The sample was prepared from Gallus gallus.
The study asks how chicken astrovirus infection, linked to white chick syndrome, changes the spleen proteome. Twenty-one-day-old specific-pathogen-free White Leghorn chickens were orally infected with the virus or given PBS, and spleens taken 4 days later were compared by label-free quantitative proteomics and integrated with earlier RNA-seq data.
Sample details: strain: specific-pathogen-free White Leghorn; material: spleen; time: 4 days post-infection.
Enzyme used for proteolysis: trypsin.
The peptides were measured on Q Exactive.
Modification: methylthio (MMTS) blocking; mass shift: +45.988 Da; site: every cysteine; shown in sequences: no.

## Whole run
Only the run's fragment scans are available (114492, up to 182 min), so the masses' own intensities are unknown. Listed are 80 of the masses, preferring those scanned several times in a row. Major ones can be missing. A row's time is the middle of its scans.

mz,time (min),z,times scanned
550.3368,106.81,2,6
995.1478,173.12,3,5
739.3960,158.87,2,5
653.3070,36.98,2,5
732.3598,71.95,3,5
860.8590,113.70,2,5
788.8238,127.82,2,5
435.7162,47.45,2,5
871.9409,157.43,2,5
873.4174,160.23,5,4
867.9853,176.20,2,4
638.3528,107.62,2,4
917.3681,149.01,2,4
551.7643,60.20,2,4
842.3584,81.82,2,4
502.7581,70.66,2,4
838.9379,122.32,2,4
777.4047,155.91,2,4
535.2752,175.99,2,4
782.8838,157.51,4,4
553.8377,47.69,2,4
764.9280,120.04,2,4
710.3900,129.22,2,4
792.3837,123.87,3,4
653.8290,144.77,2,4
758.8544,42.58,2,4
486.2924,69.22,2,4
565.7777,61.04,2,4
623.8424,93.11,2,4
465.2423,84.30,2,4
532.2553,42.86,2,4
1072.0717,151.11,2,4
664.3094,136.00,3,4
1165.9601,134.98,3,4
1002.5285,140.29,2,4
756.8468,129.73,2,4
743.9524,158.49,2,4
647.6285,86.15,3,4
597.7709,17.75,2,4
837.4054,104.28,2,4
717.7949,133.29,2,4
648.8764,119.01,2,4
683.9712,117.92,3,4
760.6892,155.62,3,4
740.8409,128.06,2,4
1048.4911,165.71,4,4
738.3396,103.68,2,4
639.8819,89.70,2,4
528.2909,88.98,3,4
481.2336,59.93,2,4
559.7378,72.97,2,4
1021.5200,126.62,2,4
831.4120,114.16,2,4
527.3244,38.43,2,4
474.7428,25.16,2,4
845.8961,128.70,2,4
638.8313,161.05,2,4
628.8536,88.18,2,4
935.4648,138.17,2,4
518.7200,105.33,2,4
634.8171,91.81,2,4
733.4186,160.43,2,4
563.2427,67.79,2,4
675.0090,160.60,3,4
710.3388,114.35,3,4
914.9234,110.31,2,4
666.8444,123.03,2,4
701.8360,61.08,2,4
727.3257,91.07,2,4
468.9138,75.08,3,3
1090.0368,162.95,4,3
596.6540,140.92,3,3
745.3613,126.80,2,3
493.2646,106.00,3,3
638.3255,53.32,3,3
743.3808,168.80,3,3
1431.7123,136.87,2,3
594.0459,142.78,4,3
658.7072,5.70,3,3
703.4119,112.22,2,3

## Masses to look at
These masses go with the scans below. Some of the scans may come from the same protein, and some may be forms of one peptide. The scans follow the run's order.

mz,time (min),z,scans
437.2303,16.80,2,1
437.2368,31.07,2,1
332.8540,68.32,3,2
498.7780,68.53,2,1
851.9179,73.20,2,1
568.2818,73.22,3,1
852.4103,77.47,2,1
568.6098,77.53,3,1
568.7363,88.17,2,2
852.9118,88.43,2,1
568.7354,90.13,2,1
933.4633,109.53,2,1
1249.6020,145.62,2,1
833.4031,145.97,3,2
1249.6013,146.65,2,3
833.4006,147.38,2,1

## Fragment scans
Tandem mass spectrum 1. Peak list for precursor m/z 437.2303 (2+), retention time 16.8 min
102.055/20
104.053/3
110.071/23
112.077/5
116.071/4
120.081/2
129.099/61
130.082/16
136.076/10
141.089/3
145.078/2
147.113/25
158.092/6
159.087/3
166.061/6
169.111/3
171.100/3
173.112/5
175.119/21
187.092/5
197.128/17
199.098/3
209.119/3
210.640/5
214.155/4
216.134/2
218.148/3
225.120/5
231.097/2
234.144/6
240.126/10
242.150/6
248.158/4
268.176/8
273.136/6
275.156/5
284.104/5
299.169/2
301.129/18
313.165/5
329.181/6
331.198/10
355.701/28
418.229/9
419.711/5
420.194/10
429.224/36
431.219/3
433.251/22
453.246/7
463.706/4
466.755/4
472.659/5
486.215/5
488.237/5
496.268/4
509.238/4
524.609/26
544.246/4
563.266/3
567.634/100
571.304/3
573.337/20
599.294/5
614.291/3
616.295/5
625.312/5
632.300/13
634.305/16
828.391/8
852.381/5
Interpretation: YHGQIQK, medium
Protein: Myeloid protein 1 (MIM1, P08940), if the peptide is right
Ion assignments:
* 110.071 = immonium H
* 136.076 = immonium Y
* 147.113 = y1
* 273.136 = a2
* 301.129 = b2
* 355.701 = y6²⁺
* 486.215 = b4
* 573.337 = y5
* 599.294 = b5

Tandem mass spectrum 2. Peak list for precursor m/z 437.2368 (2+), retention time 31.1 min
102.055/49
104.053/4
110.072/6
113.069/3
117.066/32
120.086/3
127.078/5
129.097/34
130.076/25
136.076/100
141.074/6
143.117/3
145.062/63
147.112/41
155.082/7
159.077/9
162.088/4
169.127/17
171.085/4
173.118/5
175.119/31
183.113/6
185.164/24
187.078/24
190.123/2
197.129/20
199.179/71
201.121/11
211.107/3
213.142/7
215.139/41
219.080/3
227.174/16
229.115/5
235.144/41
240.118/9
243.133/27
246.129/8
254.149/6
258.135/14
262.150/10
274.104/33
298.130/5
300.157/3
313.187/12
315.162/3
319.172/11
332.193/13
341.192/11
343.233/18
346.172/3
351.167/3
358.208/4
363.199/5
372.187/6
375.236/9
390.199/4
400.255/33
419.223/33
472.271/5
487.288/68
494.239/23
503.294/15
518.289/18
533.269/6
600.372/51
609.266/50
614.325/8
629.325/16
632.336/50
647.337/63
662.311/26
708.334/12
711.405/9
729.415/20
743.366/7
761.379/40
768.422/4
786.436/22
Interpretation: SGELSGPVK, high
Protein: Myeloid protein 1 (MIM1, P08940)
Ion assignments:
* 102.055 = immonium E
* 117.066 = a2
* 145.062 = b2
* 147.112 = y1
* 235.144 = y5-H2O²⁺
* 254.149 = internal-GPV
* 274.104 = b3
* 300.157 = internal-GEL
* 343.233 = y3
* 400.255 = y4
* 487.288 = y5
* 600.372 = y6
* 711.405 = y7-H2O
* 729.415 = y7
* 768.422 = y8-H2O
* 786.436 = y8

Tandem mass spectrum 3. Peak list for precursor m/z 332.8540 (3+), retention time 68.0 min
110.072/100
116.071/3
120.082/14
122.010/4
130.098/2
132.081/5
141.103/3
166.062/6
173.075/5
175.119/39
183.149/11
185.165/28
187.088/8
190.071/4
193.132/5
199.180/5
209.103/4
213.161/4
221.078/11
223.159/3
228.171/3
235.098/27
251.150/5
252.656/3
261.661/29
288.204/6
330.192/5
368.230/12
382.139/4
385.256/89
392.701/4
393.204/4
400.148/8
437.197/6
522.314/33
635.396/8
Interpretation: LVCIHPIR, high
Protein: Myeloid protein 1 (MIM1, P08940)
Ion assignments:
* 110.072 = immonium H
* 175.119 = y1
* 185.165 = a2
* 193.132 = y3²⁺
* 213.161 = b2
* 251.150 = internal-IH
* 261.661 = y4²⁺
* 288.204 = y2
* 368.230 = y3-NH3
* 385.256 = y3
* 392.701 = y6²⁺
* 393.204 = y6²⁺ iso1
* 400.148 = internal-CIH
* 522.314 = y4
* 635.396 = y5

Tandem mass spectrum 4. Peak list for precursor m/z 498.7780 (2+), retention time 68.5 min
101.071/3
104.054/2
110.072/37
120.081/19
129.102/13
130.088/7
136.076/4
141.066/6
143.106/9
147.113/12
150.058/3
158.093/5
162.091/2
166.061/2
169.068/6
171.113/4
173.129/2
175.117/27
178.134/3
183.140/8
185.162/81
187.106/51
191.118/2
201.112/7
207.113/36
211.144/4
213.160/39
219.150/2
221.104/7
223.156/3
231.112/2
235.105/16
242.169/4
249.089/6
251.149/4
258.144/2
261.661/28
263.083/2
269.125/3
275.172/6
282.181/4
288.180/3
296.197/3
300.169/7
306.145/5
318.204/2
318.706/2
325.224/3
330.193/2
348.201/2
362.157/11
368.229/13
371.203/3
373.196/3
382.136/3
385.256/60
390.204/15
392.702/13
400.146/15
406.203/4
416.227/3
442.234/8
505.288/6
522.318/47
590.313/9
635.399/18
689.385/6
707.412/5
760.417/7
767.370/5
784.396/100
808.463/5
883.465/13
Same neutral mass as scan 3, at another charge and at about the same time. The peaks in common include that scan's b2, y1, y3, y4, y4²⁺, y5 and y6²⁺.
Interpretation: LVCIHPIR, high
Protein: Myeloid protein 1 (MIM1, P08940)
Ion assignments:
* 110.072 = immonium H
* 158.093 = y1-NH3
* 175.117 = y1
* 211.144 = internal-PI
* 213.160 = b2
* 223.156 = internal-IH-CO
* 251.149 = internal-IH
* 261.661 = y4²⁺
* 318.204 = y5²⁺
* 348.201 = internal-IHP
* 362.157 = b3
* 368.229 = y3-NH3
* 385.256 = y3
* 392.702 = y6²⁺
* 400.146 = internal-CIH
* 442.234 = y7²⁺
* 505.288 = y4-NH3
* 522.318 = y4
* 635.399 = y5
* 767.370 = y6-NH3
* 784.396 = y6
* 883.465 = y7

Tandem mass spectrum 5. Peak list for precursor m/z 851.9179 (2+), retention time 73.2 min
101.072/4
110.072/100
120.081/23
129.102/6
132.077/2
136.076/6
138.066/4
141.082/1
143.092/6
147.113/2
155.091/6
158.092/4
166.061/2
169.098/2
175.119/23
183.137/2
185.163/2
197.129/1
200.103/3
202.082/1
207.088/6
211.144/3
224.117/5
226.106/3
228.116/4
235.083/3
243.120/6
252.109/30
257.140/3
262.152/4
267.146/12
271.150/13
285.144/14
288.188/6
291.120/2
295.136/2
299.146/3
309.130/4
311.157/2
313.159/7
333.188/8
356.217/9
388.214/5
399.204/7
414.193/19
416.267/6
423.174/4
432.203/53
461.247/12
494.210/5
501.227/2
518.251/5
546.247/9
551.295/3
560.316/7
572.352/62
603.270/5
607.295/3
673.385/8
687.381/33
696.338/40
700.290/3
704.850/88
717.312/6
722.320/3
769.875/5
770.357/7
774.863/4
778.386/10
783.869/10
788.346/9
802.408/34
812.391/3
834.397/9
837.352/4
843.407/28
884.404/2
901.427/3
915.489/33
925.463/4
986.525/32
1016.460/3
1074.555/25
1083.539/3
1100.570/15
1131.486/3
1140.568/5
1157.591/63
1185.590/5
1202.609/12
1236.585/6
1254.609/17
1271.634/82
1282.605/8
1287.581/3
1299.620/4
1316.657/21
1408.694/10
Interpretation: FFHNGNAIDDGVQIR, high
Protein: Myeloid protein 1 (MIM1, P08940)
Ion assignments:
* 101.072 = immonium Q
* 110.072 = immonium H
* 120.081 = immonium F
* 158.092 = y1-NH3
* 175.119 = y1
* 252.109 = internal-HN
* 309.130 = internal-HNG
* 414.193 = b3-H2O
* 423.174 = internal-HNGN
* 432.203 = b3
* 518.251 = a4
* 546.247 = b4
* 572.352 = y5
* 603.270 = b5
* 687.381 = y6
* 696.338 = y13-NH3²⁺
* 700.290 = b6-NH3
* 704.850 = y13²⁺
* 717.312 = b6
* 769.875 = y14-NH3²⁺
* 778.386 = y14²⁺
* 788.346 = b7
* 802.408 = y7
* 843.407 = precursor-NH3²⁺
* 884.404 = b8-NH3
* 901.427 = b8
* 915.489 = y8
* 986.525 = y9
* 1016.460 = b9
* 1083.539 = y10-NH3
* 1100.570 = y10
* 1131.486 = b10
* 1140.568 = y11-NH3
* 1157.591 = y11
* 1254.609 = y12-NH3
* 1271.634 = y12
* 1287.581 = b12
* 1408.694 = y13
Likely interfering peptide: AAAGLNQSANELVQASR, 2+, precursor 850.44. Ions: y2 262.152, y3 333.188, y4 461.247, y5 560.316, y10 1074.555, y11 1202.609, y12 1316.657

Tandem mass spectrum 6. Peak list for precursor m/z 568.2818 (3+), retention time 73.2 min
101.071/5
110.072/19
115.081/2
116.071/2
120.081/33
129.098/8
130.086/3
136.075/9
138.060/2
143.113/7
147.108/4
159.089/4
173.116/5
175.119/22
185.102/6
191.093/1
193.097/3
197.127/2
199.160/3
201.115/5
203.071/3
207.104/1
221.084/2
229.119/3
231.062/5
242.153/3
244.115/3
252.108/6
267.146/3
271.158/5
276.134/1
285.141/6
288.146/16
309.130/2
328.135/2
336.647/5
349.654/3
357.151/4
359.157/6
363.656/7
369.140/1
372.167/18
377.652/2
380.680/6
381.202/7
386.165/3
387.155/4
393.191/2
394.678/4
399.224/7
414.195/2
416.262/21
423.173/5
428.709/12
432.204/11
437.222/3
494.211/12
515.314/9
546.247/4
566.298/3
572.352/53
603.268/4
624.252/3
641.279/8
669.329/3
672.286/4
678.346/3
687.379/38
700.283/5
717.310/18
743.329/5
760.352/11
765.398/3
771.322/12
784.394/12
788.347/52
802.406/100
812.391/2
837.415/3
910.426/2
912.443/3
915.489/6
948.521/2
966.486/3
Same neutral mass as scan 5, in a different charge state and at about the same time. Shared peaks include scan 5's b5, b6, b7, y1, y5, y6, y7 and y8.
Interpretation: FFHNGNAIDDGVQIR, high
Protein: Myeloid protein 1 (MIM1, P08940)
Ion assignments:
* 101.071 = immonium Q
* 110.072 = immonium H
* 120.081 = immonium F
* 175.119 = y1
* 229.119 = internal-ID
* 231.062 = internal-DD
* 252.108 = internal-HN
* 267.146 = a2
* 309.130 = internal-HNG
* 357.151 = internal-NGNA
* 359.157 = b6²⁺
* 386.165 = b7-NH3²⁺
* 393.191 = y7-NH3²⁺
* 394.678 = b7²⁺
* 414.195 = b3-H2O
* 416.262 = y3
* 423.173 = internal-HNGN
* 432.204 = b3
* 546.247 = b4
* 572.352 = y5
* 603.268 = b5
* 687.379 = y6
* 700.283 = b6-NH3
* 717.310 = b6
* 760.352 = a7
* 771.322 = b7-NH3
* 784.394 = y7-H2O
* 788.347 = b7
* 802.406 = y7
* 915.489 = y8

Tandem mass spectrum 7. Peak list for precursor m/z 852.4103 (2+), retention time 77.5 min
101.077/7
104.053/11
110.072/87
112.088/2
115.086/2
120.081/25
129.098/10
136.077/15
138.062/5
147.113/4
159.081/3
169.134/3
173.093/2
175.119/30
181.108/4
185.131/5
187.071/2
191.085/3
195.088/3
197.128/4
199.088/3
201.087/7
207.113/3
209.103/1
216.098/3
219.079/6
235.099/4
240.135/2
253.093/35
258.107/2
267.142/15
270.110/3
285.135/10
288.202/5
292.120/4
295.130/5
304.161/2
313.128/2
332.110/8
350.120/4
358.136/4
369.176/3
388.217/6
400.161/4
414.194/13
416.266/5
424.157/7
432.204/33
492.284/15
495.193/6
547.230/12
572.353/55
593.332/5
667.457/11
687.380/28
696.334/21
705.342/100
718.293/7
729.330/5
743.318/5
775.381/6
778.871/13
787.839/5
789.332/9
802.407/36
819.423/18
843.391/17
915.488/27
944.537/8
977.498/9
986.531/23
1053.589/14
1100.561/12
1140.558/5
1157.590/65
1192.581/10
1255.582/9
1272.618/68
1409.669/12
Compared with scan 6, the neutral mass is about 0.98 Da heavier. Recurring here: that scan's b3, y1, y3, y5, y6, y7 and y8. Shifted by that mass: scan 6's b4 to 547.230, b6 to 718.293, b7 to 789.332.
Interpretation: FFHN[+0.9840]GNAIDDGVQIR, high
Protein: Myeloid protein 1 (MIM1, P08940)
Ion assignments:
* 110.072 = immonium H
* 112.088 = immonium R-NH3
* 120.081 = immonium F
* 175.119 = y1
* 253.093 = internal-HN[+0.9840]
* 285.135 = internal-FH
* 288.202 = y2
* 358.136 = internal-N[+0.9840]GNA
* 400.161 = internal-FHN[+0.9840]
* 414.194 = b3-H2O
* 416.266 = y3
* 424.157 = internal-HN[+0.9840]GN
* 432.204 = b3
* 547.230 = b4
* 572.353 = y5
* 687.380 = y6
* 696.334 = y13-H2O²⁺
* 705.342 = y13²⁺
* 718.293 = b6
* 778.871 = y14²⁺
* 789.332 = b7
* 802.407 = y7
* 915.488 = y8
* 986.531 = y9
* 1100.561 = y10
* 1140.558 = y11-NH3
* 1157.590 = y11
* 1255.582 = y12-NH3
* 1272.618 = y12
* 1409.669 = y13

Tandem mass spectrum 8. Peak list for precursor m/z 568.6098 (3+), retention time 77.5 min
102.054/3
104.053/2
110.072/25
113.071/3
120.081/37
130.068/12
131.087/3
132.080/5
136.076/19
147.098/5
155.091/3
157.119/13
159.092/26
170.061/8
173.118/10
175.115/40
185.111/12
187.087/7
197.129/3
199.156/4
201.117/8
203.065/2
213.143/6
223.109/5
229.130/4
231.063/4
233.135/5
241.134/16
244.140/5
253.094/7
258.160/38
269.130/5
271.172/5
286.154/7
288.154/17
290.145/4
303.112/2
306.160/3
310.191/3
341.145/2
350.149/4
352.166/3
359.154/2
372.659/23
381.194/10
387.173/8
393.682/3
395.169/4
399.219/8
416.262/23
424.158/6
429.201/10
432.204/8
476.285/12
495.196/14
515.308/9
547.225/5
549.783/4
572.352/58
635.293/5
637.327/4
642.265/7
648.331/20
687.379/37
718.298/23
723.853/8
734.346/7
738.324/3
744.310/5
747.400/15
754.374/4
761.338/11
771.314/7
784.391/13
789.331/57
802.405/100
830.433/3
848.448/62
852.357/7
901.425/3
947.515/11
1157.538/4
The same neutral mass as scan 7, at another charge and at about the same time. Recurring here: scan 7's b3, b4, b6, b7, y3, y5, y6 and y7.
Interpretation: FFHN[+0.9840]GNAIDDGVQIR, fairly high or FFHNGN[+0.9840]AIDDGVQIR, very low
Protein: Myeloid protein 1 (MIM1, P08940)
Ion assignments (first sequence):
* 110.072 = immonium H
* 120.081 = immonium F
* 395.169 = b7²⁺
* 416.262 = y3
* 424.158 = internal-HN[+0.9840]GN
* 432.204 = b3
* 547.225 = b4
* 572.352 = y5
* 687.379 = y6
* 718.298 = b6
* 761.338 = a7
* 771.314 = b7-H2O
* 784.391 = y7-H2O
* 789.331 = b7
* 802.405 = y7

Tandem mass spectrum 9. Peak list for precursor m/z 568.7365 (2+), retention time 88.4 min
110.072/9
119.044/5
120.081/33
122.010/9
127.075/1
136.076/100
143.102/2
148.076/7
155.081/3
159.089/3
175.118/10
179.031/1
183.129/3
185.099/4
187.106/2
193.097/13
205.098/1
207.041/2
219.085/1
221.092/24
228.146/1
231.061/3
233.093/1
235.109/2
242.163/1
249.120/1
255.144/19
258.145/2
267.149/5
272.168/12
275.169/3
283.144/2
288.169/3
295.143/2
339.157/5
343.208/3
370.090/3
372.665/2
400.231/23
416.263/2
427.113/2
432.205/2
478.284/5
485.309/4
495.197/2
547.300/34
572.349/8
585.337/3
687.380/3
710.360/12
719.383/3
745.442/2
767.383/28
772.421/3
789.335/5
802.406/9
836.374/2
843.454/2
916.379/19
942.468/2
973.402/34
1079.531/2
Interpretation: YGCGYFGAPR, high
Protein: Myeloid protein 1 (MIM1, P08940)
Ion assignments:
* 120.081 = immonium F
* 136.076 = immonium Y
* 175.118 = y1
* 193.097 = a2
* 205.098 = internal-FG
* 221.092 = b2
* 255.144 = y2-NH3
* 272.168 = y2
* 343.208 = y3
* 370.090 = b3
* 400.231 = y4
* 427.113 = b4
* 547.300 = y5
* 710.360 = y6
* 767.383 = y7
* 916.379 = y8
* 973.402 = y9

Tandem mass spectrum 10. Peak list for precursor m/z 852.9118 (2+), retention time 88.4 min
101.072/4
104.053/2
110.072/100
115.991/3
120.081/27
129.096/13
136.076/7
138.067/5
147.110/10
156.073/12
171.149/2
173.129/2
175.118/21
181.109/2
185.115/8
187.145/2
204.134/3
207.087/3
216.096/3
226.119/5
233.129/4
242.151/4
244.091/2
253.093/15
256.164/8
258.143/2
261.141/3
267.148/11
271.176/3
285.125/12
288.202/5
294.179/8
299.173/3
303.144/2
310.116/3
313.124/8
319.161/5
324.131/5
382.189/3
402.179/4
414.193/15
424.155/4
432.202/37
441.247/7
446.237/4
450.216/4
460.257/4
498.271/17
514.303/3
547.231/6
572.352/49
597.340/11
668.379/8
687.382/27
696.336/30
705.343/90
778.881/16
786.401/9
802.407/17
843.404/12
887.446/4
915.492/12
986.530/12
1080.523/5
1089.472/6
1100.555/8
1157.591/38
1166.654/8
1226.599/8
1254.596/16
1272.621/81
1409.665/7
Interpretation: FFHN[+0.9840]GNAIDDGVQIR isolated at M+1, fairly high
Protein: Myeloid protein 1 (MIM1, P08940)
Ion assignments:
* 101.072 = immonium Q
* 110.072 = immonium H
* 120.081 = immonium F
* 175.118 = y1
* 242.151 = internal-QI
* 253.093 = internal-HN[+0.9840]
* 267.148 = a2
* 271.176 = y2-NH3
* 288.202 = y2
* 299.173 = internal-NAI
* 310.116 = internal-HN[+0.9840]G
* 414.193 = b3-H2O
* 424.155 = internal-HN[+0.9840]GN
* 432.202 = b3
* 547.231 = b4
* 572.352 = y5
* 687.382 = y6
* 696.336 = y13-H2O²⁺
* 705.343 = y13²⁺
* 778.881 = y14²⁺
* 802.407 = y7
* 843.404 = precursor-H2O²⁺
* 915.492 = y8
* 986.530 = y9
* 1157.591 = y11
* 1254.596 = y12-H2O
* 1272.621 = y12
* 1409.665 = y13

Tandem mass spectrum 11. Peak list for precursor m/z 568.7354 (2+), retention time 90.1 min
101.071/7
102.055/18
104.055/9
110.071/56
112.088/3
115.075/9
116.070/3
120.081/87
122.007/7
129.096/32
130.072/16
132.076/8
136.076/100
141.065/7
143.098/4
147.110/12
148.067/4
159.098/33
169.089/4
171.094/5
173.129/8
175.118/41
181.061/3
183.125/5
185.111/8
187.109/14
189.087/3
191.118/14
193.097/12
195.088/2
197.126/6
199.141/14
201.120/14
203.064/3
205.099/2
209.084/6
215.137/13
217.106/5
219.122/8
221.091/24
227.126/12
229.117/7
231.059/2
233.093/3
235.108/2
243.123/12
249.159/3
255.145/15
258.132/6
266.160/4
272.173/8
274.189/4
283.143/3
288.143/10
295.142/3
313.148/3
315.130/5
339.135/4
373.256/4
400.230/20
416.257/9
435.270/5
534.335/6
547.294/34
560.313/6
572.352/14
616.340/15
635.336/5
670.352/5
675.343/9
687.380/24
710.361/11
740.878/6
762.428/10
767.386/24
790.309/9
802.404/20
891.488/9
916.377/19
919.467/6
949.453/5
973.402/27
The same precursor as scan 9, but 2 min later. Recurring here: that scan's y1, y2, y4, y5, y6, y7, y8 and y9.
Interpretation: YGCGYFGAPR, high
Protein: Myeloid protein 1 (MIM1, P08940)
Ion assignments:
* 112.088 = immonium R-NH3
* 120.081 = immonium F
* 136.076 = immonium Y
* 175.118 = y1
* 193.097 = a2
* 221.091 = b2
* 255.145 = y2-NH3
* 272.173 = y2
* 400.230 = y4
* 547.294 = y5
* 710.361 = y6
* 767.386 = y7
* 916.377 = y8
* 973.402 = y9

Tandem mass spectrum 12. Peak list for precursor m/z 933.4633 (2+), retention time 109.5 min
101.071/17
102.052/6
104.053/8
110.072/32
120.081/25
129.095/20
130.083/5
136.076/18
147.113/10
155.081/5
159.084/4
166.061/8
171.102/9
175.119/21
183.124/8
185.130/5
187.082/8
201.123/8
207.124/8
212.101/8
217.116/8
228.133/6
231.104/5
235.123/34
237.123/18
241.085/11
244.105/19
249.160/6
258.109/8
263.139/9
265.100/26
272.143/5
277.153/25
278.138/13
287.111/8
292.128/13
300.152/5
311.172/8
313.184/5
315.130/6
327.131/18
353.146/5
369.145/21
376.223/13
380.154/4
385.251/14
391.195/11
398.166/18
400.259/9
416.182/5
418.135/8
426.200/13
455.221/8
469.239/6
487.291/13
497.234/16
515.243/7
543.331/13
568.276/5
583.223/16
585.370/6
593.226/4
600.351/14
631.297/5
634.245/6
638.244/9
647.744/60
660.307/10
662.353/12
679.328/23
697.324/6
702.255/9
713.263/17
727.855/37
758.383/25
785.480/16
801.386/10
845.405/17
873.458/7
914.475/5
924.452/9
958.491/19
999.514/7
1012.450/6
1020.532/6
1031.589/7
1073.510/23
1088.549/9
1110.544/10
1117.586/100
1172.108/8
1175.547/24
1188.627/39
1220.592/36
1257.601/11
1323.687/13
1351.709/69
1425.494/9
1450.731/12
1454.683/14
Relative to scan 2, the neutral mass is about 992.45 Da heavier. Recurring here: that scan's y1, y4 and y5.
Interpretation: ADGATVYAPFSGELSGPVK, high
Protein: Myeloid protein 1 (MIM1, P08940)
Ion assignments:
* 120.081 = immonium F
* 136.076 = immonium Y
* 147.113 = y1
* 292.128 = internal-FSG
* 315.130 = b4
* 398.166 = b5-H2O
* 400.259 = y4
* 416.182 = b5
* 487.291 = y5
* 497.234 = b6-H2O
* 515.243 = b6
* 660.307 = b7-H2O
* 873.458 = y9
* 924.452 = precursor-H2O²⁺
* 1020.532 = y10
* 1117.586 = y11
* 1188.627 = y12
* 1351.709 = y13
* 1450.731 = y14

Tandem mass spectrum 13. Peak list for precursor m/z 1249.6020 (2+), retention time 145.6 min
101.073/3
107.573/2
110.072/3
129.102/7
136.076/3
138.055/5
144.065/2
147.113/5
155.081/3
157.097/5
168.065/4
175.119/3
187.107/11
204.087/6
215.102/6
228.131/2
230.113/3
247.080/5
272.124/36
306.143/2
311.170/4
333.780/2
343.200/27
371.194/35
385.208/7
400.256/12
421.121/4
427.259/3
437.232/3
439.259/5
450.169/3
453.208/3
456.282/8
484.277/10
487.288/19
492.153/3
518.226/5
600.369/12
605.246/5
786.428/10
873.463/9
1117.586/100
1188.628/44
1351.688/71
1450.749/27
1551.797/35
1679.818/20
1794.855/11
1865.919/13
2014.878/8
Compared with scan 12, this peptide measures about 632.28 Da heavier. Recurring here: that scan's y1, y4, y5, y9, y11, y12, y13 and y14.
Interpretation: GVDVICADGATVYAPFSGELSGPVK, high
Protein: Myeloid protein 1 (MIM1, P08940)
Ion assignments:
* 129.102 = a2
* 136.076 = immonium Y
* 147.113 = y1
* 155.081 = internal-GP
* 157.097 = b2
* 187.107 = internal-VD-CO
* 215.102 = internal-VD
* 230.113 = internal-GAT
* 272.124 = b3
* 343.200 = a4
* 371.194 = b4
* 400.256 = y4
* 456.282 = a5
* 484.277 = b5
* 487.288 = y5
* 518.226 = internal-PFSGE
* 600.369 = y6
* 786.428 = y8
* 873.463 = y9
* 1117.586 = y11
* 1188.628 = y12
* 1351.688 = y13
* 1450.749 = y14
* 1551.797 = y15
* 1865.919 = y19

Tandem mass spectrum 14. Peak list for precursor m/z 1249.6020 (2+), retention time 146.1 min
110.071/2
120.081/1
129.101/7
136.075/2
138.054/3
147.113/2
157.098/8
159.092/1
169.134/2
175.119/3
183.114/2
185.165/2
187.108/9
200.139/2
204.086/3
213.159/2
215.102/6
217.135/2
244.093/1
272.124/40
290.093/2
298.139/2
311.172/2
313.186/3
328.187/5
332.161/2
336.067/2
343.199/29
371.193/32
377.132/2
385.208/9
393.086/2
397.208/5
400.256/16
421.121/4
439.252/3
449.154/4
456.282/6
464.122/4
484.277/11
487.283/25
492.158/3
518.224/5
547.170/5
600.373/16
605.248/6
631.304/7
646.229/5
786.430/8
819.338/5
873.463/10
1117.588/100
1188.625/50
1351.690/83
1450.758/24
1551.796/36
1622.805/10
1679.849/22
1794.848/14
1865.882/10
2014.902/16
The same precursor as scan 13. The peaks in common include that scan's y6, y8, y9, y11, y12, y13, y14 and y15.
Interpretation: GVDVICADGATVYAPFSGELSGPVK, high
Protein: Myeloid protein 1 (MIM1, P08940)
Ion assignments:
* 120.081 = immonium F
* 129.101 = a2
* 136.075 = immonium Y
* 147.113 = y1
* 157.098 = b2
* 185.165 = internal-VI-CO
* 187.108 = internal-VD-CO
* 213.159 = internal-VI
* 215.102 = internal-VD
* 244.093 = internal-ADG
* 272.124 = b3
* 328.187 = internal-DVI
* 332.161 = internal-YAP
* 336.067 = internal-CAD
* 343.199 = a4
* 371.193 = b4
* 400.256 = y4
* 449.154 = internal-ICAD
* 456.282 = a5
* 484.277 = b5
* 487.283 = y5
* 518.224 = internal-PFSGE
* 600.373 = y6
* 631.304 = internal-PFSGEL
* 786.430 = y8
* 819.338 = b8
* 873.463 = y9
* 1117.588 = y11
* 1188.625 = y12
* 1351.690 = y13
* 1450.758 = y14
* 1551.796 = y15
* 1679.849 = y17
* 2014.902 = y20

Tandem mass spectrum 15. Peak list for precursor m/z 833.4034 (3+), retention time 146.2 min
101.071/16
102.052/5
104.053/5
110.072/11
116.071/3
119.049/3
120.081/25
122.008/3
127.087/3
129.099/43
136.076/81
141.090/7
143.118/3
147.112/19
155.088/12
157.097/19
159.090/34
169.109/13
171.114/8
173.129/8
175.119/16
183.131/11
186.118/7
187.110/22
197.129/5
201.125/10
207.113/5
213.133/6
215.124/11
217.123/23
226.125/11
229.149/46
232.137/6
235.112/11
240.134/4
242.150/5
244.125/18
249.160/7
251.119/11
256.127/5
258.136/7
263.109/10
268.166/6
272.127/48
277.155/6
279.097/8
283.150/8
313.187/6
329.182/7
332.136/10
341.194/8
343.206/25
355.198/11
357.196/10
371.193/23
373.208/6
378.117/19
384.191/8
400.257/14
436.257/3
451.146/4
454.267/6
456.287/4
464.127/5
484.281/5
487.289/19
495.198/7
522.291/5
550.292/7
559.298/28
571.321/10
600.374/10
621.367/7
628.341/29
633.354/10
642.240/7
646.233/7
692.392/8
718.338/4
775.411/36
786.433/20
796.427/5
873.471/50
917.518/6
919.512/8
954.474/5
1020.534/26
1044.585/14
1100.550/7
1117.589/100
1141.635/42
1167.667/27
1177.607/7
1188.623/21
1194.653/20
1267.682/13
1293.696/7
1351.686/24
Same neutral mass as scan 13, in a different charge state. Shared peaks include that scan's y4, y5, y6, y8, y9, y11, y12 and y13.
Interpretation: GVDVICADGATVYAPFSGELSGPVK, high
Protein: Myeloid protein 1 (MIM1, P08940)
Ion assignments:
* 120.081 = immonium F
* 136.076 = immonium Y
* 147.112 = y1
* 157.097 = b2
* 244.125 = a3
* 272.127 = b3
* 329.182 = internal-GATV
* 355.198 = internal-LSGP
* 371.193 = b4
* 400.257 = y4
* 484.281 = b5
* 487.289 = y5
* 550.292 = y11-H2O²⁺
* 559.298 = y11²⁺
* 600.374 = y6
* 786.433 = y8
* 873.471 = y9
* 1020.534 = y10
* 1100.550 = y11-NH3
* 1117.589 = y11
* 1188.623 = y12
* 1351.686 = y13

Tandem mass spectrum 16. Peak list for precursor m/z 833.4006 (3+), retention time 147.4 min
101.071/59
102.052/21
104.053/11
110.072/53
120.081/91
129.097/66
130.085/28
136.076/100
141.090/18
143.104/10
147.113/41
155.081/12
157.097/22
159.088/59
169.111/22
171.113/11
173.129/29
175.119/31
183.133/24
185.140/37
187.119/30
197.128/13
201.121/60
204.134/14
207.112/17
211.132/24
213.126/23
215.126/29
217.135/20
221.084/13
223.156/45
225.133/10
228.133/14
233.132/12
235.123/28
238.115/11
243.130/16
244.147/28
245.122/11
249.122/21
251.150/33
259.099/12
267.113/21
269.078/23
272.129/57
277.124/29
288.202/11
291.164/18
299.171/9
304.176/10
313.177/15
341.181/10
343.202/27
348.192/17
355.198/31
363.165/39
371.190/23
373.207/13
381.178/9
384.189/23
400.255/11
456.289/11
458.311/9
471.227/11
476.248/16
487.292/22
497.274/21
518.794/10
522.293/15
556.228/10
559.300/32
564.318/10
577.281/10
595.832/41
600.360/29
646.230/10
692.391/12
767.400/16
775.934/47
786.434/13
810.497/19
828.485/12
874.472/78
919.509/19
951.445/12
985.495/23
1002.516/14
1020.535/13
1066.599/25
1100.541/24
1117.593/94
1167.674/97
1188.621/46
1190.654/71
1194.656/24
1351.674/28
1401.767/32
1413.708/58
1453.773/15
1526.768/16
Same precursor as scan 15. The peaks in common include that scan's y5, y6, y8, y10, y11, y11²⁺, y12 and y13.
Interpretation: GVDVICADGATVYAPFSGELSGPVK, high
Protein: Myeloid protein 1 (MIM1, P08940)
Ion assignments:
* 120.081 = immonium F
* 130.085 = y1-NH3
* 136.076 = immonium Y
* 147.113 = y1
* 157.097 = b2
* 244.147 = y5²⁺
* 272.129 = b3
* 341.181 = internal-SGPV
* 355.198 = internal-LSGP
* 371.190 = b4
* 400.255 = y4
* 487.292 = y5
* 559.300 = y11²⁺
* 600.360 = y6
* 767.400 = y15-H2O²⁺
* 786.434 = y8
* 1002.516 = y10-H2O
* 1020.535 = y10
* 1100.541 = y11-NH3
* 1117.593 = y11
* 1188.621 = y12
* 1351.674 = y13

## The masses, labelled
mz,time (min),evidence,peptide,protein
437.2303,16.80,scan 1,YHGQIQK (uncertain),"MIM1, if the peptide is right"
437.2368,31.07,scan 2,SGELSGPVK,MIM1
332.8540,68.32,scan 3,LVCIHPIR,MIM1
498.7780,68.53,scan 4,LVCIHPIR,MIM1
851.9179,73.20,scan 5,FFHNGNAIDDGVQIR,MIM1
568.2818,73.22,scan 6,FFHNGNAIDDGVQIR,MIM1
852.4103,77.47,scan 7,FFHN[+0.9840]GNAIDDGVQIR,MIM1
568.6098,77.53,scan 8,FFHN[+0.9840]GNAIDDGVQIR (site uncertain),MIM1
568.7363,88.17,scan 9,YGCGYFGAPR,MIM1
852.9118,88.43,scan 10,FFHN[+0.9840]GNAIDDGVQIR isolated at M+1,MIM1
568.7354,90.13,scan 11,YGCGYFGAPR,MIM1
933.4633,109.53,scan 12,ADGATVYAPFSGELSGPVK,MIM1
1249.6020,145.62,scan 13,GVDVICADGATVYAPFSGELSGPVK,MIM1
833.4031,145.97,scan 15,GVDVICADGATVYAPFSGELSGPVK,MIM1
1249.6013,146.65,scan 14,GVDVICADGATVYAPFSGELSGPVK,MIM1
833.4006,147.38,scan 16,GVDVICADGATVYAPFSGELSGPVK,MIM1

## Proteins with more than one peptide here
- Scans 2, 3, 4, 5, 6, 7, 8, 9, 10, 11, 12, 13, 14, 15 and 16: 6 peptides of Myeloid protein 1 (MIM1, P08940). These scans cover residues 116-123, 200-209 and 219-258 of its 326 residues. Scan 1 may belong here too.